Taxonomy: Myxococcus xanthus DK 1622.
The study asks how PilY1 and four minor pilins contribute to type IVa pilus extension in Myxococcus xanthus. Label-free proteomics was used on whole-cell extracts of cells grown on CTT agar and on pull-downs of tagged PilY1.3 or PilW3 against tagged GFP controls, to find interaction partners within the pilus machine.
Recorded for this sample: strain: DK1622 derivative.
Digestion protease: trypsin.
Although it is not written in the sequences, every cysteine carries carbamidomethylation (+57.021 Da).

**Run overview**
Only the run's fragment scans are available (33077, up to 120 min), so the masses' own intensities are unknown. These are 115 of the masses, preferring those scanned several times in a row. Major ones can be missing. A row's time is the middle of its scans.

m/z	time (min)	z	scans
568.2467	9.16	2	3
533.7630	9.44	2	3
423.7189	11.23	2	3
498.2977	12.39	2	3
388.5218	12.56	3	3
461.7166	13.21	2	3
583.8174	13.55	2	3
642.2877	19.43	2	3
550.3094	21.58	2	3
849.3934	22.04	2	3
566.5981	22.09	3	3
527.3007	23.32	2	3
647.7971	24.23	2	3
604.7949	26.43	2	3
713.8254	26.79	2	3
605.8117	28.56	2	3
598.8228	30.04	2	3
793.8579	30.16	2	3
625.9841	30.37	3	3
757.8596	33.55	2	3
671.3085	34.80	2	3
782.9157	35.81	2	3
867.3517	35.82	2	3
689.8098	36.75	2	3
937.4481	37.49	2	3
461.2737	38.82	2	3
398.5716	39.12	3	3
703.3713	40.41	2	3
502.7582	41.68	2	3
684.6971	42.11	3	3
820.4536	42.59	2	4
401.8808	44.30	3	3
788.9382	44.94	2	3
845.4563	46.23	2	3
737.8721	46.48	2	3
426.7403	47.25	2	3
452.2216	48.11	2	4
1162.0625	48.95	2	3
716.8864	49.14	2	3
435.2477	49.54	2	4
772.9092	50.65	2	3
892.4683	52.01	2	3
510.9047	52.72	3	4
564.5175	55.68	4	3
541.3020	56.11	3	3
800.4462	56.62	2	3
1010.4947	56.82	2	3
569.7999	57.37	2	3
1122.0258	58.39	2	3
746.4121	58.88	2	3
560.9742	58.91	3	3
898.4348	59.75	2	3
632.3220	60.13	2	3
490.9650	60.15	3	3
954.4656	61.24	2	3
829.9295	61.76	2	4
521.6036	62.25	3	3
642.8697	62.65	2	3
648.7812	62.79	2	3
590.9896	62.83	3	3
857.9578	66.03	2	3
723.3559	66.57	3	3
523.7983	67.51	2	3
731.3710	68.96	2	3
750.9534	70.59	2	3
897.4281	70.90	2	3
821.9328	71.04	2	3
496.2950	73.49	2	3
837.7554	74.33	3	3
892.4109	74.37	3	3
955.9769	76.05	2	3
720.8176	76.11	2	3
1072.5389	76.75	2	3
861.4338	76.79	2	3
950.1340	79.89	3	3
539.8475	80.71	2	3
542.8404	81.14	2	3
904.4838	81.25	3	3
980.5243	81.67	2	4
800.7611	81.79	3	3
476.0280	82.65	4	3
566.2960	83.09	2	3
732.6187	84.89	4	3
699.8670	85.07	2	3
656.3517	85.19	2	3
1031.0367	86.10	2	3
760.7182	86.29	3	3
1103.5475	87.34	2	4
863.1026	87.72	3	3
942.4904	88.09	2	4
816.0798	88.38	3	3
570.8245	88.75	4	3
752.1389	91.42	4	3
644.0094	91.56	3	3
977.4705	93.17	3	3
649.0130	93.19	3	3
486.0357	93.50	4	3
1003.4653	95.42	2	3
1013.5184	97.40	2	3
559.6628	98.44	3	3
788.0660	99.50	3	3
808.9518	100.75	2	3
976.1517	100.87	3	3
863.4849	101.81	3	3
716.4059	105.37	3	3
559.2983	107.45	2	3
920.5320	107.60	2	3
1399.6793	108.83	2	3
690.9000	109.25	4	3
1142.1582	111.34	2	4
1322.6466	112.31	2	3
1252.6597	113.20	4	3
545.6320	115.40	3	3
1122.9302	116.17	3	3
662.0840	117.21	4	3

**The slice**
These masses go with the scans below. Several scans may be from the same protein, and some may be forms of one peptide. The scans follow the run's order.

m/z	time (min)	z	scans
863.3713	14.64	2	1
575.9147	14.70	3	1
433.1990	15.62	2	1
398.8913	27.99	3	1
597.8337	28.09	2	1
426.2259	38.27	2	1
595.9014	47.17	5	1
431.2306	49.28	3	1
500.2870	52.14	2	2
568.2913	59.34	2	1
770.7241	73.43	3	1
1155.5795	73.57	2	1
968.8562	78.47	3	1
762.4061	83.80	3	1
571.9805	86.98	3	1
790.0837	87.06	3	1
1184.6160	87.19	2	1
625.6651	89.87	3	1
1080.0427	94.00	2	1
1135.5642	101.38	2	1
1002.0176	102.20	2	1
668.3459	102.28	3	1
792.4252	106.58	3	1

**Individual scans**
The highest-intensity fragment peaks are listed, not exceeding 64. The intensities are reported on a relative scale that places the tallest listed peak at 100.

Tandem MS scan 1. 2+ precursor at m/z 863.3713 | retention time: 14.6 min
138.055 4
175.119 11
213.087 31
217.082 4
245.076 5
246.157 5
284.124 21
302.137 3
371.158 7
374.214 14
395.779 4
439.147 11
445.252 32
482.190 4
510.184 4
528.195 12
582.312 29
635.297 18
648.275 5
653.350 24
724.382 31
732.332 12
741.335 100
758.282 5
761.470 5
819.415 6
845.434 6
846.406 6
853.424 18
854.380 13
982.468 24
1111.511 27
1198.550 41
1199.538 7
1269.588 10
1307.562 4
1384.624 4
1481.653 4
Matches: {"EDPDASEEEAAHAQAR": "99%"}
Source protein: Aromatic amino acid hydroxylase, biopterin-dependent (MXAN_5127, Q1D242)
Labelled peaks: 175.119 y1 | 213.087 int. DP | 217.082 a2 | 245.076 b2 | 246.157 y2 | 284.124 int. PDA | 371.158 int. PDAS | 374.214 y3 | 439.147 b4-H2O | 445.252 y4 | 510.184 b5-H2O | 528.195 b5 | 582.312 y5 | 635.297 y12(2+) | 653.350 y6 | 724.382 y7 | 732.332 y14-H2O(2+) | 741.335 y14(2+) | 853.424 y8 | 854.380 prec-H2O(2+) | 982.468 y9 | 1111.511 y10 | 1198.550 y11 | 1269.588 y12 | 1384.624 y13 | 1481.653 y14

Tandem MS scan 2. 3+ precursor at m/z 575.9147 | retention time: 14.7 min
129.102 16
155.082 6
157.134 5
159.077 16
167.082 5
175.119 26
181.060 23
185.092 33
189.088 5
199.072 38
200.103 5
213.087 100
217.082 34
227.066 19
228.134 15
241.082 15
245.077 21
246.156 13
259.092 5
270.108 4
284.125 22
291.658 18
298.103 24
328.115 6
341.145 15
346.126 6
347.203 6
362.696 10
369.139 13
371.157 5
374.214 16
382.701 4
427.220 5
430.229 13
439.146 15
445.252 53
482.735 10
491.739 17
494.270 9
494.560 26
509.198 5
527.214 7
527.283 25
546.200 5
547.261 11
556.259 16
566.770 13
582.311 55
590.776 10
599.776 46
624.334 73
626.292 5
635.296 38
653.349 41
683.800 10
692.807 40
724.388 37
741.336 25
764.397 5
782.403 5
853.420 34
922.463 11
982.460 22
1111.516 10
Same neutral mass as scan 1, at another charge and at about the same time. The peaks in common include scan 1's y5, y6, y7, y8, y9, y10, y12(2+) and y14(2+).
Matches: {"EDPDASEEEAAHAQAR": "99%"}
Source protein: Aromatic amino acid hydroxylase, biopterin-dependent (MXAN_5127, Q1D242)
Labelled peaks: 159.077 int. AS | 175.119 y1 | 185.092 int. DP-CO | 200.103 int. AQ | 213.087 int. DP | 217.082 a2 | 227.066 b2-H2O | 241.082 int. EE-H2O | 245.077 b2 | 246.156 y2 | 259.092 int. EE | 284.125 int. PDA | 291.658 y5(2+) | 328.115 int. DPD | 346.126 int. SEE | 362.696 y7(2+) | 371.157 int. PDAS | 374.214 y3 | 427.220 y8(2+) | 439.146 b4-H2O | 445.252 y4 | 482.735 y9-H2O(2+) | 491.739 y9(2+) | 494.560 y14(3+) | 547.261 y10-H2O(2+) | 556.259 y10(2+) | 582.311 y5 | 590.776 y11-H2O(2+) | 599.776 y11(2+) | 626.292 y12-H2O(2+) | 635.296 y12(2+) | 653.349 y6 | 683.800 y13-H2O(2+) | 692.807 y13(2+) | 724.388 y7 | 741.336 y14(2+) | 853.420 y8 | 982.460 y9 | 1111.516 y10

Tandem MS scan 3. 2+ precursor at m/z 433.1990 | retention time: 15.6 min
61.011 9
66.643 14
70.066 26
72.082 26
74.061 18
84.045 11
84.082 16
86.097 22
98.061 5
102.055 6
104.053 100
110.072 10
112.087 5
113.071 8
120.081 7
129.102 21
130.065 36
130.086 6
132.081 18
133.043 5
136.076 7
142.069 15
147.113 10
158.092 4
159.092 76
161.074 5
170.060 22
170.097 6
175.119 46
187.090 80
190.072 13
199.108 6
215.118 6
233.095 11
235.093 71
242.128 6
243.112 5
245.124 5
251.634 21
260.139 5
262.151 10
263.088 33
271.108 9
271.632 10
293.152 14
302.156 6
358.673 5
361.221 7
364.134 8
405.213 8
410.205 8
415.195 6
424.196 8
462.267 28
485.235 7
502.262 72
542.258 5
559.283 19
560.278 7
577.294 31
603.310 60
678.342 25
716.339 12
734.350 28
Matches: {"MMTPTER": "99%"}
Source protein: Aromatic amino acid hydroxylase, biopterin-dependent (MXAN_5127, Q1D242)
Labelled peaks: 70.066 immonium P | 74.061 immonium T | 84.045 immonium E-H2O | 102.055 immonium E | 104.053 immonium M | 112.087 immonium R-NH3 | 158.092 y1-NH3 | 175.119 y1 | 199.108 int. TP | 233.095 int. MT | 235.093 a2 | 251.634 y4(2+) | 263.088 b2 | 293.152 y5-H2O(2+) | 302.156 y5(2+) | 358.673 y6-H2O(2+) | 364.134 b3 | 405.213 y3 | 424.196 prec-H2O(2+) | 485.235 y4-NH3 | 502.262 y4 | 603.310 y5 | 716.339 y6-H2O | 734.350 y6

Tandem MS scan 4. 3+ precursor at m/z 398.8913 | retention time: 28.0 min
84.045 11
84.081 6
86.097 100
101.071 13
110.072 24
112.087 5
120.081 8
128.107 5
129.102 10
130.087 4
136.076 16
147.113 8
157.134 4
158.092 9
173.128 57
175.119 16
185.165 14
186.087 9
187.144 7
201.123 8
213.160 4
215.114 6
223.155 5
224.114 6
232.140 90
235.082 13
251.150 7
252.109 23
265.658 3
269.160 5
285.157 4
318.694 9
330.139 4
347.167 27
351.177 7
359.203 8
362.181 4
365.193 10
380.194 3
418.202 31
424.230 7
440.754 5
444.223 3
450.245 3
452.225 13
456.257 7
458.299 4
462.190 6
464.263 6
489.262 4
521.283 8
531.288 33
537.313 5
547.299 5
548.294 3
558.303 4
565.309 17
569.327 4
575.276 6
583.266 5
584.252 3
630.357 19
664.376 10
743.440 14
Matches: {"TVNHLVLADGR": "99%"}
Source protein: Aromatic amino acid hydroxylase, biopterin-dependent (MXAN_5127, Q1D242)
Labelled peaks: 86.097 immonium L/I | 110.072 immonium H | 112.087 immonium R-NH3 | 158.092 y1-NH3 | 173.128 a2 | 175.119 y1 | 185.165 int. LV-CO | 201.123 b2 | 213.160 int. LV | 215.114 y2-NH3 | 223.155 int. HL-CO | 224.114 int. NH-CO | 232.140 y2 | 251.150 int. HL | 252.109 int. NH | 330.139 y3-NH3 | 347.167 y3 | 351.177 int. VNH | 365.193 int. NHL | 418.202 y4 | 424.230 a4 | 440.754 y8(2+) | 452.225 b4 | 464.263 int. VNHL | 489.262 y9-NH3(2+) | 531.288 y5 | 537.313 a5 | 565.309 b5 | 630.357 y6 | 664.376 b6 | 743.440 y7

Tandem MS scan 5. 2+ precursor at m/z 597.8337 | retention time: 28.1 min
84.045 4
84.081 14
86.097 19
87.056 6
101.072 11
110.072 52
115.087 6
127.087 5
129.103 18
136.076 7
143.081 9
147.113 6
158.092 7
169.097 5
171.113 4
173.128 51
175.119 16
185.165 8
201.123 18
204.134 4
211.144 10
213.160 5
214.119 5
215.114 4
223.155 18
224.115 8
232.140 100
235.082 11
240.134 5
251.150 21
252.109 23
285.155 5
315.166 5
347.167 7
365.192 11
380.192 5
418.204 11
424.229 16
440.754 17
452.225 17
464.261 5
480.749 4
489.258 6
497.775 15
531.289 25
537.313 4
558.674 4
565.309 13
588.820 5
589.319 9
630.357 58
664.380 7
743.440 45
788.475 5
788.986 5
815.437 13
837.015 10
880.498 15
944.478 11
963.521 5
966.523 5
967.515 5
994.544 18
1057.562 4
Same neutral mass as scan 4, in a different charge state and at about the same time. The peaks in common include that scan's y1, y2, y3, y4, y5, y6, y7 and y8(2+).
Matches: {"TVNHLVLADGR": "99%"}
Source protein: Aromatic amino acid hydroxylase, biopterin-dependent (MXAN_5127, Q1D242)
Labelled peaks: 86.097 immonium L/I | 87.056 immonium N | 110.072 immonium H | 158.092 y1-NH3 | 173.128 a2 | 175.119 y1 | 185.165 int. LV-CO | 201.123 b2 | 213.160 int. LV | 214.119 int. VN | 215.114 y2-NH3 | 223.155 int. HL-CO | 224.115 int. NH-CO | 232.140 y2 | 251.150 int. HL | 252.109 int. NH | 315.166 b3 | 347.167 y3 | 365.192 int. NHL | 418.204 y4 | 424.229 a4 | 440.754 y8(2+) | 452.225 b4 | 464.261 int. VNHL | 489.258 y9-NH3(2+) | 497.775 y9(2+) | 531.289 y5 | 537.313 a5 | 565.309 b5 | 589.319 prec-NH3(2+) | 630.357 y6 | 664.380 b6 | 743.440 y7 | 880.498 y8 | 963.521 b9 | 994.544 y9

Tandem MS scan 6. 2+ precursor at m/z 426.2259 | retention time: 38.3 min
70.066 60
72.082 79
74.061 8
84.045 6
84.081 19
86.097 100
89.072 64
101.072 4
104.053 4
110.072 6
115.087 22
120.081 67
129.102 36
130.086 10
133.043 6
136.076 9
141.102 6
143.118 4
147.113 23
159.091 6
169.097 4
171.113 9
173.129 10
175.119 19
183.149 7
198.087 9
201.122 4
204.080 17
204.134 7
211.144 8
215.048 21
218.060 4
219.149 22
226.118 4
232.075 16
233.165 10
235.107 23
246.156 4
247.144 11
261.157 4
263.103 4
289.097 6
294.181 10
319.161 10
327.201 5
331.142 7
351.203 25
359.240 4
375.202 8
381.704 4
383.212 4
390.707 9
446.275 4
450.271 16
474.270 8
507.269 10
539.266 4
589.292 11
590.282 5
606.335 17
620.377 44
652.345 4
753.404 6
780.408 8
Matches: {"ACGLVGFK": "99%"}
Source protein: Aromatic amino acid hydroxylase, biopterin-dependent (MXAN_5127, Q1D242)
Labelled peaks: 72.082 immonium V | 84.081 immonium K-NH3 | 86.097 immonium L/I | 120.081 immonium F | 129.102 y1-H2O | 130.086 y1-NH3 | 133.043 immonium C(cam) | 143.118 int. GL-CO | 147.113 y1 | 171.113 int. GL | 204.080 a2 | 218.060 int. CG | 232.075 b2 | 289.097 b3 | 294.181 y2 | 327.201 int. GLVG | 331.142 int. CGL | 351.203 y3 | 390.707 y7(2+) | 450.271 y4 | 620.377 y6 | 780.408 y7

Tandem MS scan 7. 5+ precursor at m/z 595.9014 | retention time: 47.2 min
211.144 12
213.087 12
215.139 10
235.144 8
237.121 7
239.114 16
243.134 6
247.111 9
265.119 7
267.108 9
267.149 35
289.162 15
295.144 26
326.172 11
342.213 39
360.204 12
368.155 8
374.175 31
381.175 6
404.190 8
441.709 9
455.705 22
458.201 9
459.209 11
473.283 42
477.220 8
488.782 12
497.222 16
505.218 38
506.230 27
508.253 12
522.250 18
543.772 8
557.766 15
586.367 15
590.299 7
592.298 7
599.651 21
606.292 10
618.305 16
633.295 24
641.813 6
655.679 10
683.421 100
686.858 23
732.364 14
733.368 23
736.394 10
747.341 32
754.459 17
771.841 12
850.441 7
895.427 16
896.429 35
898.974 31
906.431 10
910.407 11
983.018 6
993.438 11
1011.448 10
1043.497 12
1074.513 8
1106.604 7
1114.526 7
Matches: {"THEHIEYTPAPDIVHESAGHAPIIANR": "99%"}
Source protein: Aromatic amino acid hydroxylase, biopterin-dependent (MXAN_5127, Q1D242)
Labelled peaks: 211.144 int. PI | 213.087 int. PD | 215.139 int. IE-CO | 239.114 b2 | 243.134 int. IE | 265.119 int. YT | 267.108 int. HE | 289.162 y2 | 326.172 int. PDI | 342.213 y6(2+) | 368.155 b3 | 374.175 b6(2+) | 381.175 int. PAPD | 455.705 b7(2+) | 473.283 y4 | 477.220 a4 | 497.222 b8-H2O(2+) | 505.218 b4 | 506.230 b8(2+) | 586.367 y5 | 592.298 prec-H2O(5+) | 599.651 y17(3+) | 618.305 b5 | 655.679 y19(3+) | 683.421 y6 | 686.858 y13(2+) | 736.394 y14(2+) | 747.341 b6 | 754.459 y7 | 850.441 y16(2+) | 898.974 y17(2+) | 910.407 b7 | 983.018 y19(2+) | 993.438 b8-H2O | 1011.448 b8 | 1106.604 y11
Probably mixed in: FFYVQTDGGR [z=2] - 295.144 b2 | 404.190 y4 | 633.295 y6 | 732.364 y7 | 895.427 y8

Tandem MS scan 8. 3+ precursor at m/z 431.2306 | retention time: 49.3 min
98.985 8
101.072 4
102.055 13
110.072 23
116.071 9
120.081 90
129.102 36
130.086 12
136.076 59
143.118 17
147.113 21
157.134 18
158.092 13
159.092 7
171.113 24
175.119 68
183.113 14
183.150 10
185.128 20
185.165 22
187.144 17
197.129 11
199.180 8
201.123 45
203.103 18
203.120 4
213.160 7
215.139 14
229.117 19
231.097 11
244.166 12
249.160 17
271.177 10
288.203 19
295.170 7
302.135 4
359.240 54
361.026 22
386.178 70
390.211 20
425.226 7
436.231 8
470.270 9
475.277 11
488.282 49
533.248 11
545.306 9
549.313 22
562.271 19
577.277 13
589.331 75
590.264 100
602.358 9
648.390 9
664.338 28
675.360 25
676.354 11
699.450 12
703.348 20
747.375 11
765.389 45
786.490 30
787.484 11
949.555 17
Matches: {"RGGDFGLTEALR": "99%"}
Source protein: Aromatic amino acid hydroxylase, biopterin-dependent (MXAN_5127, Q1D242)
Labelled peaks: 102.055 immonium E | 120.081 immonium F | 143.118 int. GL-CO | 157.134 int. AL-CO | 158.092 y1-NH3 | 171.113 int. GL | 175.119 y1 | 185.128 int. AL | 187.144 int. LT-CO | 197.129 int. LT-H2O | 203.103 int. TE-CO | 215.139 int. LT | 231.097 int. TE | 271.177 y2-NH3 | 288.203 y2 | 295.170 y5(2+) | 302.135 int. TEA | 359.240 y3 | 386.178 b4 | 425.226 prec-H2O(3+) | 470.270 y4-H2O | 488.282 y4 | 533.248 b5 | 562.271 a6 | 589.331 y5 | 590.264 b6 | 675.360 a7 | 703.348 b7

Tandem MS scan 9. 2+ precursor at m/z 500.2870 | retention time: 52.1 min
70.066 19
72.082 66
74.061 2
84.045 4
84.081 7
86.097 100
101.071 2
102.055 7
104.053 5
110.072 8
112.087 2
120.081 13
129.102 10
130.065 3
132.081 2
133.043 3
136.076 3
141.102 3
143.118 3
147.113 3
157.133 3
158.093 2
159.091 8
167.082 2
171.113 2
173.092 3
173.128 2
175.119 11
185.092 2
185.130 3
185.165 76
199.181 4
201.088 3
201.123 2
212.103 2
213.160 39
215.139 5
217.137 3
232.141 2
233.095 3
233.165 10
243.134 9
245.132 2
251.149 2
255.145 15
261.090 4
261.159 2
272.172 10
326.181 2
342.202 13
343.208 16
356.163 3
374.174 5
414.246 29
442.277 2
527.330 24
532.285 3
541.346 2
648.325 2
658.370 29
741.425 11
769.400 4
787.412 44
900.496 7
Matches: {"VLEMLAAPR": "99%"}
Source protein: Aromatic amino acid hydroxylase, biopterin-dependent (MXAN_5127, Q1D242)
Labelled peaks: 70.066 immonium P | 72.082 immonium V | 84.045 immonium E-H2O | 86.097 immonium L/I | 102.055 immonium E | 104.053 immonium M | 112.087 immonium R-NH3 | 158.093 y1-NH3 | 175.119 y1 | 185.165 a2 | 213.160 b2 | 215.139 int. LE-CO | 217.137 int. ML-CO | 233.095 int. EM-CO | 243.134 int. LE | 245.132 int. ML | 255.145 y2-NH3 | 261.090 int. EM | 272.172 y2 | 326.181 y3-NH3 | 342.202 b3 | 343.208 y3 | 356.163 int. LEM-H2O | 374.174 int. LEM | 414.246 y4 | 527.330 y5 | 658.370 y6 | 769.400 y7-H2O | 787.412 y7 | 900.496 y8

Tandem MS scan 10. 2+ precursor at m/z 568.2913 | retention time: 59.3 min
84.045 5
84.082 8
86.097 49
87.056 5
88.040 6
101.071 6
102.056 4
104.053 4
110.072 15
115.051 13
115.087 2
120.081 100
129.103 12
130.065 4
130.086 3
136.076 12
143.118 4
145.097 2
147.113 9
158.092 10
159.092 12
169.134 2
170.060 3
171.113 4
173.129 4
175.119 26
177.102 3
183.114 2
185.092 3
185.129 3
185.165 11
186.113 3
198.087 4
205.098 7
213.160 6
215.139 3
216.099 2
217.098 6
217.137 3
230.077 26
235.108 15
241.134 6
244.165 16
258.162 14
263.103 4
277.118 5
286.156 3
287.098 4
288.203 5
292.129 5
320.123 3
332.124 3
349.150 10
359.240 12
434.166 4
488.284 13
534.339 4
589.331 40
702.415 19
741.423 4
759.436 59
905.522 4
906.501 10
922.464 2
Against scan 8, the neutral mass is about 156.10 Da lighter. Recurring here: scan 8's y1, y2, y3, y4 and y5. Shifted by that mass: that scan's b4 to 230.077 (b3 here), b6 to 434.166 (b5 here).
Matches: {"GGDFGLTEALR": "99%"}
Source protein: Aromatic amino acid hydroxylase, biopterin-dependent (MXAN_5127, Q1D242)
Labelled peaks: 84.045 immonium E-H2O | 86.097 immonium L/I | 87.056 a2 | 88.040 immonium D | 102.056 immonium E | 115.051 b2 | 120.081 immonium F | 143.118 int. GL-CO | 158.092 y1-NH3 | 171.113 int. GL | 175.119 y1 | 177.102 int. FG-CO | 185.129 int. AL | 205.098 int. FG | 215.139 int. LT | 230.077 b3 | 235.108 int. DF-CO | 263.103 int. DF | 288.203 y2 | 320.123 int. GDF | 359.240 y3 | 434.166 b5 | 488.284 y4 | 589.331 y5 | 702.415 y6 | 741.423 y7-H2O | 759.436 y7 | 906.501 y8

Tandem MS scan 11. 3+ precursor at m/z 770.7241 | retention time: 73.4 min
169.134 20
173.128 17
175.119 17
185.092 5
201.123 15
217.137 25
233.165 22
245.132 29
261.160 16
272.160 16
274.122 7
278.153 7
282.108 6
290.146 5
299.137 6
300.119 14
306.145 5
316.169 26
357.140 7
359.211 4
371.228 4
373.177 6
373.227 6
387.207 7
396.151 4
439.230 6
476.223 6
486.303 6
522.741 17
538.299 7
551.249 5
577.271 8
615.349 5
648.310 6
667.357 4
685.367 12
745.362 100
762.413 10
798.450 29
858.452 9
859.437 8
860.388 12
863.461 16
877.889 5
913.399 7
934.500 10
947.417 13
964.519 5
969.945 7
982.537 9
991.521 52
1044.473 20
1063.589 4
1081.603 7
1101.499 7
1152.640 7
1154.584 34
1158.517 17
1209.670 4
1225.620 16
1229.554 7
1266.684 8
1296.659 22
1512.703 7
Matches: {"LFVSTHLPSVAGGPSDPATWDR": "99%"}
Source protein: Aromatic amino acid hydroxylase, biopterin-dependent (MXAN_5127, Q1D242)
Labelled peaks: 175.119 y1 | 185.092 int. PS | 233.165 a2 | 261.160 b2 | 282.108 int. PSD-H2O | 290.146 y2 | 299.137 int. GGPS | 300.119 int. PSD | 357.140 int. GPSD | 439.230 int. STHL | 476.223 y3 | 522.741 y9(2+) | 551.249 y10(2+) | 577.271 y4 | 648.310 y5 | 667.357 b6-H2O | 685.367 b6 | 745.362 y6 | 798.450 b7 | 860.388 y7 | 947.417 y8 | 964.519 b9-H2O | 982.537 b9 | 1044.473 y9 | 1063.589 b10-H2O | 1081.603 b10 | 1101.499 y10 | 1152.640 b11 | 1158.517 y11 | 1209.670 b12 | 1229.554 y12 | 1266.684 b13 | 1512.703 y15
Probably mixed in: LMAAYGATFELTPR [z=2] - 245.132 b2 | 316.169 b3 | 387.207 b4 | 486.303 y4 | 615.349 y5 | 762.413 y6 | 863.461 y7 | 934.500 y8 | 991.521 y9 | 1154.584 y10 | 1225.620 y11 | 1296.659 y12

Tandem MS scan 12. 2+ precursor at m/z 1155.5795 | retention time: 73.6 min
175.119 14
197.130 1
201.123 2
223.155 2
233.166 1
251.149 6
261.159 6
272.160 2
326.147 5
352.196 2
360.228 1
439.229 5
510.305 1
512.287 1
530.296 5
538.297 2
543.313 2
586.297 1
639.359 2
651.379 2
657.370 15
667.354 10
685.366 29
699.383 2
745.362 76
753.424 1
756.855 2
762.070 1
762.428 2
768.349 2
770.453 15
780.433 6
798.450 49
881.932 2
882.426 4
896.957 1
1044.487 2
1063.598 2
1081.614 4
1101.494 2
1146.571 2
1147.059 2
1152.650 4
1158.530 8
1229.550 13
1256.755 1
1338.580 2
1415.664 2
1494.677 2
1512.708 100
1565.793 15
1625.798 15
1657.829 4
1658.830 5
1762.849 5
The same neutral mass as scan 11, in a different charge state and at about the same time. Recurring here: that scan's b6, b7, b11, y1, y6, y10, y12 and y15.
Matches: {"LFVSTHLPSVAGGPSDPATWDR": "99%"}
Source protein: Aromatic amino acid hydroxylase, biopterin-dependent (MXAN_5127, Q1D242)
Labelled peaks: 175.119 y1 | 223.155 int. HL-CO | 233.166 a2 | 251.149 int. HL | 261.159 b2 | 326.147 int. STH | 352.196 int. THL | 360.228 b3 | 439.229 int. STHL | 530.296 b5-H2O | 657.370 a6 | 667.354 b6-H2O | 685.366 b6 | 745.362 y6 | 756.855 y15(2+) | 770.453 a7 | 780.433 b7-H2O | 798.450 b7 | 881.932 y17(2+) | 1063.598 b10-H2O | 1101.494 y10 | 1146.571 prec-H2O(2+) | 1147.059 prec-NH3(2+) | 1152.650 b11 | 1229.550 y12 | 1415.664 y14 | 1512.708 y15 | 1565.793 b16 | 1625.798 y16 | 1762.849 y17

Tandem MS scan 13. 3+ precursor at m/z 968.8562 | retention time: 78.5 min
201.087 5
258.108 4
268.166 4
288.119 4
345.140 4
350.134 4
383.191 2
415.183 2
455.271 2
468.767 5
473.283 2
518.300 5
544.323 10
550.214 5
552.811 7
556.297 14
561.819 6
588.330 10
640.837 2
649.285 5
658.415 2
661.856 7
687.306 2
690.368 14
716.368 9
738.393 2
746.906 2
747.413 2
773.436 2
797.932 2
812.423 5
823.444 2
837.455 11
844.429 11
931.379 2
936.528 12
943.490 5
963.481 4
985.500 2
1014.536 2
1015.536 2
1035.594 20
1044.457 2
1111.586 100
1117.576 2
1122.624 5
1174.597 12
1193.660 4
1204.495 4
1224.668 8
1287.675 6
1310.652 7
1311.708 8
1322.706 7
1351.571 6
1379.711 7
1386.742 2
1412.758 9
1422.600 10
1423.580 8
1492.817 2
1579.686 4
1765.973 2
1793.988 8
Matches: {"AVQRPDAVVVSAEGLTSLPAVQGDAGQLR": "99%"}
Source protein: histidine kinase (MXAN_4246, Q1D4K2)
Labelled peaks: 201.087 int. AE | 258.108 int. AEG | 268.166 int. PAV | 288.119 int. SAE | 345.140 int. SAEG | 383.191 int. PDAV | 455.271 b4 | 468.767 b9(2+) | 473.283 y4 | 518.300 b10(2+) | 544.323 y5 | 552.811 b11-H2O(2+) | 556.297 y11(2+) | 561.819 b11(2+) | 588.330 b12-H2O(2+) | 661.856 b13(2+) | 690.368 b14(2+) | 716.368 y7 | 738.393 b7 | 746.906 b15(2+) | 747.413 b15(2+) 13C | 837.455 b8 | 844.429 y8 | 936.528 b9 | 943.490 y9 | 1014.536 y10 | 1015.536 y10 13C | 1035.594 b10 | 1111.586 y11 | 1122.624 b11 | 1193.660 b12 | 1224.668 y12 | 1311.708 y13 | 1322.706 b13 | 1379.711 b14 | 1412.758 y14 | 1492.817 b15 | 1765.973 a18 | 1793.988 b18

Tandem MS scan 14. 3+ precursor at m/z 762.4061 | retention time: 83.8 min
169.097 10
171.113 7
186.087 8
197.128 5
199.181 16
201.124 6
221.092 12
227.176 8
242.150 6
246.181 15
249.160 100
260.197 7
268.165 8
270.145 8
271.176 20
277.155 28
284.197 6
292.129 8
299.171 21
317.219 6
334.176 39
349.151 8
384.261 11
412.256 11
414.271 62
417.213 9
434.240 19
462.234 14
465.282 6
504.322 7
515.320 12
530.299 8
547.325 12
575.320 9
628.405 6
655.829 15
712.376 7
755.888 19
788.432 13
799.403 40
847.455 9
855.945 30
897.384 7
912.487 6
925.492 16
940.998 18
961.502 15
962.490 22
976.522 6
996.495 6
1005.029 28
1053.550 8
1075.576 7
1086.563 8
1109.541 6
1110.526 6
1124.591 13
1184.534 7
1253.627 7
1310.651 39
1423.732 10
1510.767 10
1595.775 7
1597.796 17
Matches: {"IYGAGLLSSIGEAQHCLTPAVK": "99%"}
Source protein: Aromatic amino acid hydroxylase, biopterin-dependent (MXAN_5127, Q1D242)
Labelled peaks: 169.097 int. PA | 171.113 int. GL | 186.087 int. GAG | 199.181 int. LL-CO | 201.124 int. LS | 221.092 int. YG | 227.176 int. LL | 242.150 int. AGL | 246.181 y2 | 249.160 a2 | 268.165 int. PAV | 270.145 int. TPA | 277.155 b2 | 284.197 int. GLL | 292.129 int. YGA | 299.171 int. GAGL | 317.219 y3 | 334.176 b3 | 349.151 int. YGAG | 414.271 y4 | 434.240 a5 | 462.234 b5 | 515.320 y5 | 547.325 a6 | 575.320 b6 | 628.405 y6 | 655.829 y12(2+) | 712.376 y13(2+) | 755.888 y14(2+) | 788.432 y7 | 799.403 y15(2+) | 855.945 y16(2+) | 912.487 y17(2+) | 925.492 y8 | 940.998 y18(2+) | 976.522 y19(2+) | 1005.029 y20(2+) | 1053.550 y9 | 1086.563 y21(2+) | 1124.591 y10 | 1253.627 y11 | 1310.651 y12 | 1423.732 y13 | 1510.767 y14 | 1597.796 y15

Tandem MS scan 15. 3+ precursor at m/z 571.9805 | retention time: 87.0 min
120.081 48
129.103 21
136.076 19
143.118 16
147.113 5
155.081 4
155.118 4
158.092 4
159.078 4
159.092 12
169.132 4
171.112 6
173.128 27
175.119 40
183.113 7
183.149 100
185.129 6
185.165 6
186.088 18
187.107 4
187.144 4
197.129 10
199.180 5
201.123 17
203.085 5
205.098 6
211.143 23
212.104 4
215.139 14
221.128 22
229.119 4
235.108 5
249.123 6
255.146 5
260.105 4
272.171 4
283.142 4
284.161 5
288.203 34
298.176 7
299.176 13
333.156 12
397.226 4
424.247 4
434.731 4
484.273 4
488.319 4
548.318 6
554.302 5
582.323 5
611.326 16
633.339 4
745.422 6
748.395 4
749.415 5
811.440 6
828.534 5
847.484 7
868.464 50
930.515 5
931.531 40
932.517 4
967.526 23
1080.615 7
Matches: {"LSTFGQLVGSIGHELR": "99%"}
Source protein: histidine kinase (MXAN_4246, Q1D4K2)
Labelled peaks: 120.081 immonium F | 158.092 y1-NH3 | 173.128 a2 | 175.119 y1 | 183.113 b2-H2O | 201.123 b2 | 284.161 b3-H2O | 288.203 y2 | 333.156 int. FGQ | 434.731 y8(2+) | 484.273 y9(2+) | 554.302 y4 | 611.326 y5 | 811.440 y7 | 868.464 y8 | 967.526 y9 | 1080.615 y10

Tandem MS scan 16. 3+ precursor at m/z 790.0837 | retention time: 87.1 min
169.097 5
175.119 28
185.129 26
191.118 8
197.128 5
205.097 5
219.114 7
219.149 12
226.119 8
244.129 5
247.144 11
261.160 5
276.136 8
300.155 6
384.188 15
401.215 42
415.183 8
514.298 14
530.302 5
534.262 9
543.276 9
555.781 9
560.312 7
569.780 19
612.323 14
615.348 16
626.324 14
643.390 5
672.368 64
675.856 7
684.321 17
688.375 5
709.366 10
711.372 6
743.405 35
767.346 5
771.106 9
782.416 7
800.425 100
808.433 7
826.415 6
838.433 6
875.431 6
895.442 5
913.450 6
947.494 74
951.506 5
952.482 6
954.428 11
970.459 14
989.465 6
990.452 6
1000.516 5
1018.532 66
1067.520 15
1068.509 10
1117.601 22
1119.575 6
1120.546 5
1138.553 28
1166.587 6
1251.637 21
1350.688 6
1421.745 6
Matches: {"ALDDKPWSGPALVAFGAGTLPER": "99%"}
Source protein: Aromatic amino acid hydroxylase, biopterin-dependent (MXAN_5127, Q1D242)
Labelled peaks: 169.097 int. PA | 175.119 y1 | 185.129 b2 | 191.118 int. AF-CO | 205.097 int. FG | 219.114 int. AF | 226.119 int. GPA | 244.129 int. DK | 276.136 int. AFG | 300.155 b3 | 384.188 y3-NH3 | 401.215 y3 | 415.183 b4 | 514.298 y4 | 534.262 b10(2+) | 543.276 b5 | 569.780 b11(2+) | 615.348 y5 | 626.324 b12(2+) | 672.368 y6 | 675.856 b13(2+) | 711.372 b14(2+) | 743.405 y7 | 782.416 y8-H2O | 800.425 y8 | 826.415 b7 | 913.450 b8 | 947.494 y9 | 970.459 b9 | 1000.516 y10-H2O | 1018.532 y10 | 1067.520 b10 | 1117.601 y11 | 1120.546 b11-H2O | 1138.553 b11 | 1251.637 b12 | 1421.745 b14

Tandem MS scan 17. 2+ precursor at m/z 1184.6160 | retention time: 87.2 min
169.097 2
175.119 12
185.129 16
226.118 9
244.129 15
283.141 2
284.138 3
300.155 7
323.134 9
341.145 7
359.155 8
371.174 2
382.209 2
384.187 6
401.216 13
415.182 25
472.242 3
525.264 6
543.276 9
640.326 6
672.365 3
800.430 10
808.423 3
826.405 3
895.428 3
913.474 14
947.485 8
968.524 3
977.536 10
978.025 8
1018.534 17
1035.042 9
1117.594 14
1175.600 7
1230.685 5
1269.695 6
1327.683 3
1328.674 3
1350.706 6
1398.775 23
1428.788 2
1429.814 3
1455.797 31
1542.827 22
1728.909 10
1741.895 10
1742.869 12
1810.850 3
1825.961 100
Same neutral mass as scan 16, at another charge and at about the same time. Recurring here: scan 16's b7, y1, y3, y6, y8, y9, y10 and y11.
Matches: {"ALDDKPWSGPALVAFGAGTLPER": "99%"}
Source protein: Aromatic amino acid hydroxylase, biopterin-dependent (MXAN_5127, Q1D242)
Labelled peaks: 169.097 int. PA | 175.119 y1 | 185.129 b2 | 226.118 int. GPA | 244.129 int. DK | 284.138 int. PW | 300.155 b3 | 359.155 int. DDK | 371.174 int. PWS | 384.187 y3-NH3 | 401.216 y3 | 415.182 b4 | 472.242 int. LDDK | 525.264 b5-H2O | 543.276 b5 | 640.326 b6 | 672.365 y6 | 800.430 y8 | 826.405 b7 | 895.428 b8-H2O | 913.474 y18(2+) | 947.485 y9 | 968.524 y19-H2O(2+) | 977.536 y19(2+) | 1018.534 y10 | 1035.042 y20(2+) | 1117.594 y11 | 1175.600 prec-H2O(2+) | 1230.685 y12 | 1350.706 b13 | 1398.775 y14 | 1455.797 y15 | 1542.827 y16 | 1728.909 y17 | 1825.961 y18

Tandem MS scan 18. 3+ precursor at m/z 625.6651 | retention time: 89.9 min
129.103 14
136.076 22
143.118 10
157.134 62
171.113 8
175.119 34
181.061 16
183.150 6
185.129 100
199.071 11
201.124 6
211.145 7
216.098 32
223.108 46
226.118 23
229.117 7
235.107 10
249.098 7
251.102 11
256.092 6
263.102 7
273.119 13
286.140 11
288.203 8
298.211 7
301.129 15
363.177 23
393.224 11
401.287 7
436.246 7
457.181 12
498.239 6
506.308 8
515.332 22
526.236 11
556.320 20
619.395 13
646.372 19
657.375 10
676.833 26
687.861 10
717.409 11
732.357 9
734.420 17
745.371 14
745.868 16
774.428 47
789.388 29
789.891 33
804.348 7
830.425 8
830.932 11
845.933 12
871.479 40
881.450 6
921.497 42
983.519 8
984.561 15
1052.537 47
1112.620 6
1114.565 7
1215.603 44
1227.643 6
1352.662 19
Matches: {"IALPQHYMFGAMNILR": "99%"}
Source protein: histidine kinase (MXAN_4246, Q1D4K2)
Labelled peaks: 136.076 immonium Y | 157.134 a2 | 175.119 y1 | 183.150 int. LP-CO | 185.129 b2 | 211.145 int. LP | 226.118 int. PQ | 288.203 y2 | 298.211 b3 | 301.129 int. HY | 363.177 int. PQH | 401.287 y3 | 515.332 y4 | 646.372 y5 | 676.833 y11(2+) | 717.409 y6 | 774.428 y7 | 789.388 y13(2+) | 789.891 y13(2+) 13C | 804.348 int. PQHYMF | 845.933 y14(2+) | 881.450 y15(2+) | 921.497 y8 | 1052.537 y9 | 1215.603 y10 | 1352.662 y11

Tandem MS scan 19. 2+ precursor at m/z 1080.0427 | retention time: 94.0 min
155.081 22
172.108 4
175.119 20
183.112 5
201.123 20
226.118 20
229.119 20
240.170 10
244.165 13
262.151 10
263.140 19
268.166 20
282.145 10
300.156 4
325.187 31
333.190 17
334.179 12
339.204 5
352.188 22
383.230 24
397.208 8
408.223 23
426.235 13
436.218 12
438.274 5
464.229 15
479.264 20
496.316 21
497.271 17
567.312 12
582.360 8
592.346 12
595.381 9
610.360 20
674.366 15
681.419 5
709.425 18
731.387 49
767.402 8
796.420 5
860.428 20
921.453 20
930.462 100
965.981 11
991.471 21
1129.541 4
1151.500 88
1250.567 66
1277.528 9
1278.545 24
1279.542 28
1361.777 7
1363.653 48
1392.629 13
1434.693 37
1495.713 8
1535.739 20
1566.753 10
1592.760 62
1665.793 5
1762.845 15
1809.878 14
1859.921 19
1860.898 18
Matches: {"EVAPGLGTALVCMEGPIMASR": "90%"}
Source protein: Aromatic amino acid hydroxylase, biopterin-dependent (MXAN_5127, Q1D242)
Labelled peaks: 155.081 int. PG | 175.119 y1 | 201.123 a2 | 226.118 int. APG | 229.119 b2 | 262.151 y2 | 268.166 int. VAP | 282.145 b3-H2O | 300.156 b3 | 325.187 int. VAPG | 333.190 y3 | 339.204 int. APGL | 397.208 b4 | 426.235 int. PGLGT | 436.218 b5-H2O | 464.229 y4 | 497.271 int. PGLGTA | 567.312 b6 | 674.366 y6 | 731.387 y7 | 796.420 b9 | 860.428 y8 | 921.453 y18-H2O(2+) | 930.462 y18(2+) | 965.981 y19(2+) | 991.471 y9 | 1151.500 y10 | 1250.567 y11 | 1363.653 y12 | 1434.693 y13 | 1535.739 y14 | 1592.760 y15 | 1859.921 y18

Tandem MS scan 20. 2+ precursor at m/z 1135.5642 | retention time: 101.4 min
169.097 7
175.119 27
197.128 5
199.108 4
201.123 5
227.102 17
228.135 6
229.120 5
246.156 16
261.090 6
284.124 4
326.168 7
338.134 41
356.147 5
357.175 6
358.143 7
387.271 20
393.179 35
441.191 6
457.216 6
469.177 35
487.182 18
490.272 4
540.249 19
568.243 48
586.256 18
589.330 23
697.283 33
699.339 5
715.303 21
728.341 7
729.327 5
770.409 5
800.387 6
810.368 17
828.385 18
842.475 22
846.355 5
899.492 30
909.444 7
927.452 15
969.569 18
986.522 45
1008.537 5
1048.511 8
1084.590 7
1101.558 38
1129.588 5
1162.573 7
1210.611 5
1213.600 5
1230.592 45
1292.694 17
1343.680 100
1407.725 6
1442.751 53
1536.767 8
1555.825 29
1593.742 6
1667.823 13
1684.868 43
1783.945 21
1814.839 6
Matches: {"EPEMVELVLEDSGPGVSDVIR": "99%"}
Source protein: histidine kinase (MXAN_4246, Q1D4K2)
Labelled peaks: 175.119 y1 | 199.108 a2 | 201.123 int. VE-CO | 227.102 b2 | 229.120 int. VE | 261.090 int. EM | 338.134 b3-H2O | 356.147 b3 | 358.143 int. PEM | 387.271 y3 | 469.177 b4-H2O | 487.182 b4 | 568.243 b5-H2O | 586.256 b5 | 589.330 y5 | 697.283 b6-H2O | 699.339 int. PEMVEL | 715.303 b6 | 800.387 a7 | 810.368 b7-H2O | 828.385 b7 | 842.475 y8 | 899.492 y9 | 909.444 b8-H2O | 927.452 b8 | 986.522 y10 | 1101.558 y11 | 1230.592 y12 | 1343.680 y13 | 1442.751 y14 | 1555.825 y15 | 1667.823 y16-NH3 | 1684.868 y16 | 1783.945 y17

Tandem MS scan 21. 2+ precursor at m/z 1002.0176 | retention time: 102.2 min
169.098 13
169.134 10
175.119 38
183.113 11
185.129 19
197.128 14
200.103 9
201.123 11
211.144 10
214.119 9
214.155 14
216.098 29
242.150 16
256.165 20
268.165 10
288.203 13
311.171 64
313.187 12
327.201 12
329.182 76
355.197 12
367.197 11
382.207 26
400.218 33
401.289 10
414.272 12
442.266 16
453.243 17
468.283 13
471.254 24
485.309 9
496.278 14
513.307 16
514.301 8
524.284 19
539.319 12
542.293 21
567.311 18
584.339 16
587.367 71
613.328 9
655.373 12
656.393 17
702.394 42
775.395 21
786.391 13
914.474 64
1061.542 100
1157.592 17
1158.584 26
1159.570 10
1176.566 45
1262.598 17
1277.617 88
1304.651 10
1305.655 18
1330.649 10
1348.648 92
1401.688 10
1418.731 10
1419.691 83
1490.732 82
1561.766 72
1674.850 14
Matches: {"LSQIAAAATDFPDDWLLR": "99%"}
Source protein: Aromatic amino acid hydroxylase, biopterin-dependent (MXAN_5127, Q1D242)
Labelled peaks: 175.119 y1 | 183.113 b2-H2O | 185.129 int. IA | 201.123 b2 | 214.119 int. AAA | 214.155 int. QI-CO | 216.098 int. SQ | 242.150 int. QI | 256.165 int. IAA | 288.203 y2 | 311.171 b3-H2O | 313.187 int. QIA | 327.201 int. IAAA | 329.182 b3 | 400.218 int. SQIA | 401.289 y3 | 414.272 a4 | 442.266 b4 | 485.309 a5 | 496.278 b5-NH3 | 513.307 b5 | 567.311 b6-NH3 | 584.339 b6 | 587.367 y4 | 655.373 b7 | 702.394 y5 | 914.474 y7 | 1061.542 y8 | 1176.566 y9 | 1277.617 y10 | 1330.649 y11-H2O | 1348.648 y11 | 1401.688 y12-H2O | 1419.691 y12 | 1490.732 y13 | 1561.766 y14 | 1674.850 y15

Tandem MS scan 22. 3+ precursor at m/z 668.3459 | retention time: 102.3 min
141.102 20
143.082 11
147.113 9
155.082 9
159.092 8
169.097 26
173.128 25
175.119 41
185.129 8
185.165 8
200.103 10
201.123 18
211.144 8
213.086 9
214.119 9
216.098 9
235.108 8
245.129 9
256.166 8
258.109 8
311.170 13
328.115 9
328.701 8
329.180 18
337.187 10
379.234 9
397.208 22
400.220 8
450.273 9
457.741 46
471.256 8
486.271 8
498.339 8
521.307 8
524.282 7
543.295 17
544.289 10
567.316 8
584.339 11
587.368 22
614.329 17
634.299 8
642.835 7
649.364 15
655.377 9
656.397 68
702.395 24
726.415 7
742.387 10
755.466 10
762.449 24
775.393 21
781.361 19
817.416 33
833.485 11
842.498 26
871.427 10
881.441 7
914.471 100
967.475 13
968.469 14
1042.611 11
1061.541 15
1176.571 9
The same neutral mass as scan 21, in a different charge state and at about the same time. The peaks in common include that scan's b6, b7, y1, y4, y5, y7, y8 and y9.
Matches: {"LSQIAAAATDFPDDWLLR": "99%"}
Source protein: Aromatic amino acid hydroxylase, biopterin-dependent (MXAN_5127, Q1D242)
Labelled peaks: 143.082 int. AA | 159.092 immonium W | 173.128 a2 | 175.119 y1 | 185.129 int. IA | 201.123 b2 | 213.086 int. PD | 214.119 int. AAA | 216.098 int. SQ | 245.129 int. FP | 256.166 int. IAA | 311.170 b3-H2O | 328.115 int. PDD | 329.180 b3 | 400.220 int. SQIA | 457.741 y7(2+) | 567.316 b6-NH3 | 584.339 b6 | 587.368 y4 | 655.377 b7 | 702.395 y5 | 726.415 b8 | 817.416 y6 | 914.471 y7 | 1061.541 y8 | 1176.571 y9
Probably mixed in: APPAIAAGLAQSLSVPGLEIK [z=3] - 147.113 y1 | 169.097 b2 | 337.187 b4 | 450.273 b5 | 521.307 b6 | 649.364 b8 | 656.397 y6 | 755.466 y7 | 762.449 b9 | 833.485 b10 | 842.498 y8 | 1042.611 y10

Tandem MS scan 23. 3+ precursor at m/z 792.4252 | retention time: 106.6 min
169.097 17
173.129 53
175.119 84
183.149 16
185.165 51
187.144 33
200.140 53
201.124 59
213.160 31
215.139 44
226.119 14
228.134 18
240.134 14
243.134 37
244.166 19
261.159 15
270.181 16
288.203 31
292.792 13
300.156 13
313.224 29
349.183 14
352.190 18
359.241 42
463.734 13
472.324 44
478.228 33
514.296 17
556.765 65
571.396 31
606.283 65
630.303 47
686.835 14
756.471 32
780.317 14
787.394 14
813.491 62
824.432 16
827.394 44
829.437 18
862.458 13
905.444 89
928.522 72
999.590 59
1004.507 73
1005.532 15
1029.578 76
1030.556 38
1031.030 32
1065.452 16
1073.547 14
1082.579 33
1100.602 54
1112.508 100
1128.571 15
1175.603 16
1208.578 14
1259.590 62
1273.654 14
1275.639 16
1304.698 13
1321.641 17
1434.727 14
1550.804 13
Matches: {"LSLESGLELEGFATDGGQVLALR": "90%"}
Source protein: Aromatic amino acid hydroxylase, biopterin-dependent (MXAN_5127, Q1D242)
Labelled peaks: 173.129 a2 | 175.119 y1 | 201.124 b2 | 288.203 y2 | 300.156 int. GLE | 359.241 y3 | 472.324 y4 | 571.396 y5 | 756.471 y7 | 813.491 y8 | 829.437 b8 | 928.522 y9 | 1029.578 y10 | 1082.579 y11-H2O | 1100.602 y11 | 1128.571 b11 | 1275.639 b12 | 1304.698 y13

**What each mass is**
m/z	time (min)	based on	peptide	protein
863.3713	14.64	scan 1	EDPDASEEEAAHAQAR	Aromatic amino acid hydroxylase, biopterin-dependent (Q1D242)
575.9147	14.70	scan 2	EDPDASEEEAAHAQAR	Aromatic amino acid hydroxylase, biopterin-dependent (Q1D242)
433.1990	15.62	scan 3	MMTPTER	Aromatic amino acid hydroxylase, biopterin-dependent (Q1D242)
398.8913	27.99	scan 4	TVNHLVLADGR	Aromatic amino acid hydroxylase, biopterin-dependent (Q1D242)
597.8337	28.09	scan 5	TVNHLVLADGR	Aromatic amino acid hydroxylase, biopterin-dependent (Q1D242)
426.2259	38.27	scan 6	ACGLVGFK	Aromatic amino acid hydroxylase, biopterin-dependent (Q1D242)
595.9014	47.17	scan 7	THEHIEYTPAPDIVHESAGHAPIIANR	Aromatic amino acid hydroxylase, biopterin-dependent (Q1D242)
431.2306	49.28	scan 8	RGGDFGLTEALR	Aromatic amino acid hydroxylase, biopterin-dependent (Q1D242)
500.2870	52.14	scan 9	VLEMLAAPR	Aromatic amino acid hydroxylase, biopterin-dependent (Q1D242)
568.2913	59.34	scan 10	GGDFGLTEALR	Aromatic amino acid hydroxylase, biopterin-dependent (Q1D242)
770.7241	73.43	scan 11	LFVSTHLPSVAGGPSDPATWDR	Aromatic amino acid hydroxylase, biopterin-dependent (Q1D242)
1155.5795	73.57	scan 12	LFVSTHLPSVAGGPSDPATWDR	Aromatic amino acid hydroxylase, biopterin-dependent (Q1D242)
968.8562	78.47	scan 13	AVQRPDAVVVSAEGLTSLPAVQGDAGQLR	histidine kinase (Q1D4K2)
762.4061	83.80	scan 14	IYGAGLLSSIGEAQHCLTPAVK	Aromatic amino acid hydroxylase, biopterin-dependent (Q1D242)
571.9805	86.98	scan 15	LSTFGQLVGSIGHELR	histidine kinase (Q1D4K2)
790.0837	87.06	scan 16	ALDDKPWSGPALVAFGAGTLPER	Aromatic amino acid hydroxylase, biopterin-dependent (Q1D242)
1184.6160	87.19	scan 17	ALDDKPWSGPALVAFGAGTLPER	Aromatic amino acid hydroxylase, biopterin-dependent (Q1D242)
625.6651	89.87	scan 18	IALPQHYMFGAMNILR	histidine kinase (Q1D4K2)
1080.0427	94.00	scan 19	EVAPGLGTALVCMEGPIMASR	Aromatic amino acid hydroxylase, biopterin-dependent (Q1D242)
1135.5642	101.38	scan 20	EPEMVELVLEDSGPGVSDVIR	histidine kinase (Q1D4K2)
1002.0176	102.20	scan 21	LSQIAAAATDFPDDWLLR	Aromatic amino acid hydroxylase, biopterin-dependent (Q1D242)
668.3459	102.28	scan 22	LSQIAAAATDFPDDWLLR	Aromatic amino acid hydroxylase, biopterin-dependent (Q1D242)
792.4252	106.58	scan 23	LSLESGLELEGFATDGGQVLALR	Aromatic amino acid hydroxylase, biopterin-dependent (Q1D242)

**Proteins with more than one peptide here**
- Scans 1, 2, 3, 4, 5, 6, 7, 8, 9, 10, 11, 12, 14, 16, 17, 19, 21, 22 and 23: 14 peptides of Aromatic amino acid hydroxylase, biopterin-dependent (MXAN_5127, Q1D242). These scans cover residues 2-8, 116-142, 150-157, 179-194, 232-253, 299-310, 313-323, 329-358, 362-384, 389-411, 427-448 and 498-515 of its 525 residues.
- Scans 13, 15, 18 and 20: 4 peptides of histidine kinase (MXAN_4246, Q1D4K2). These scans cover residues 99-114, 168-183, 254-282 and 311-331 of its 396 residues.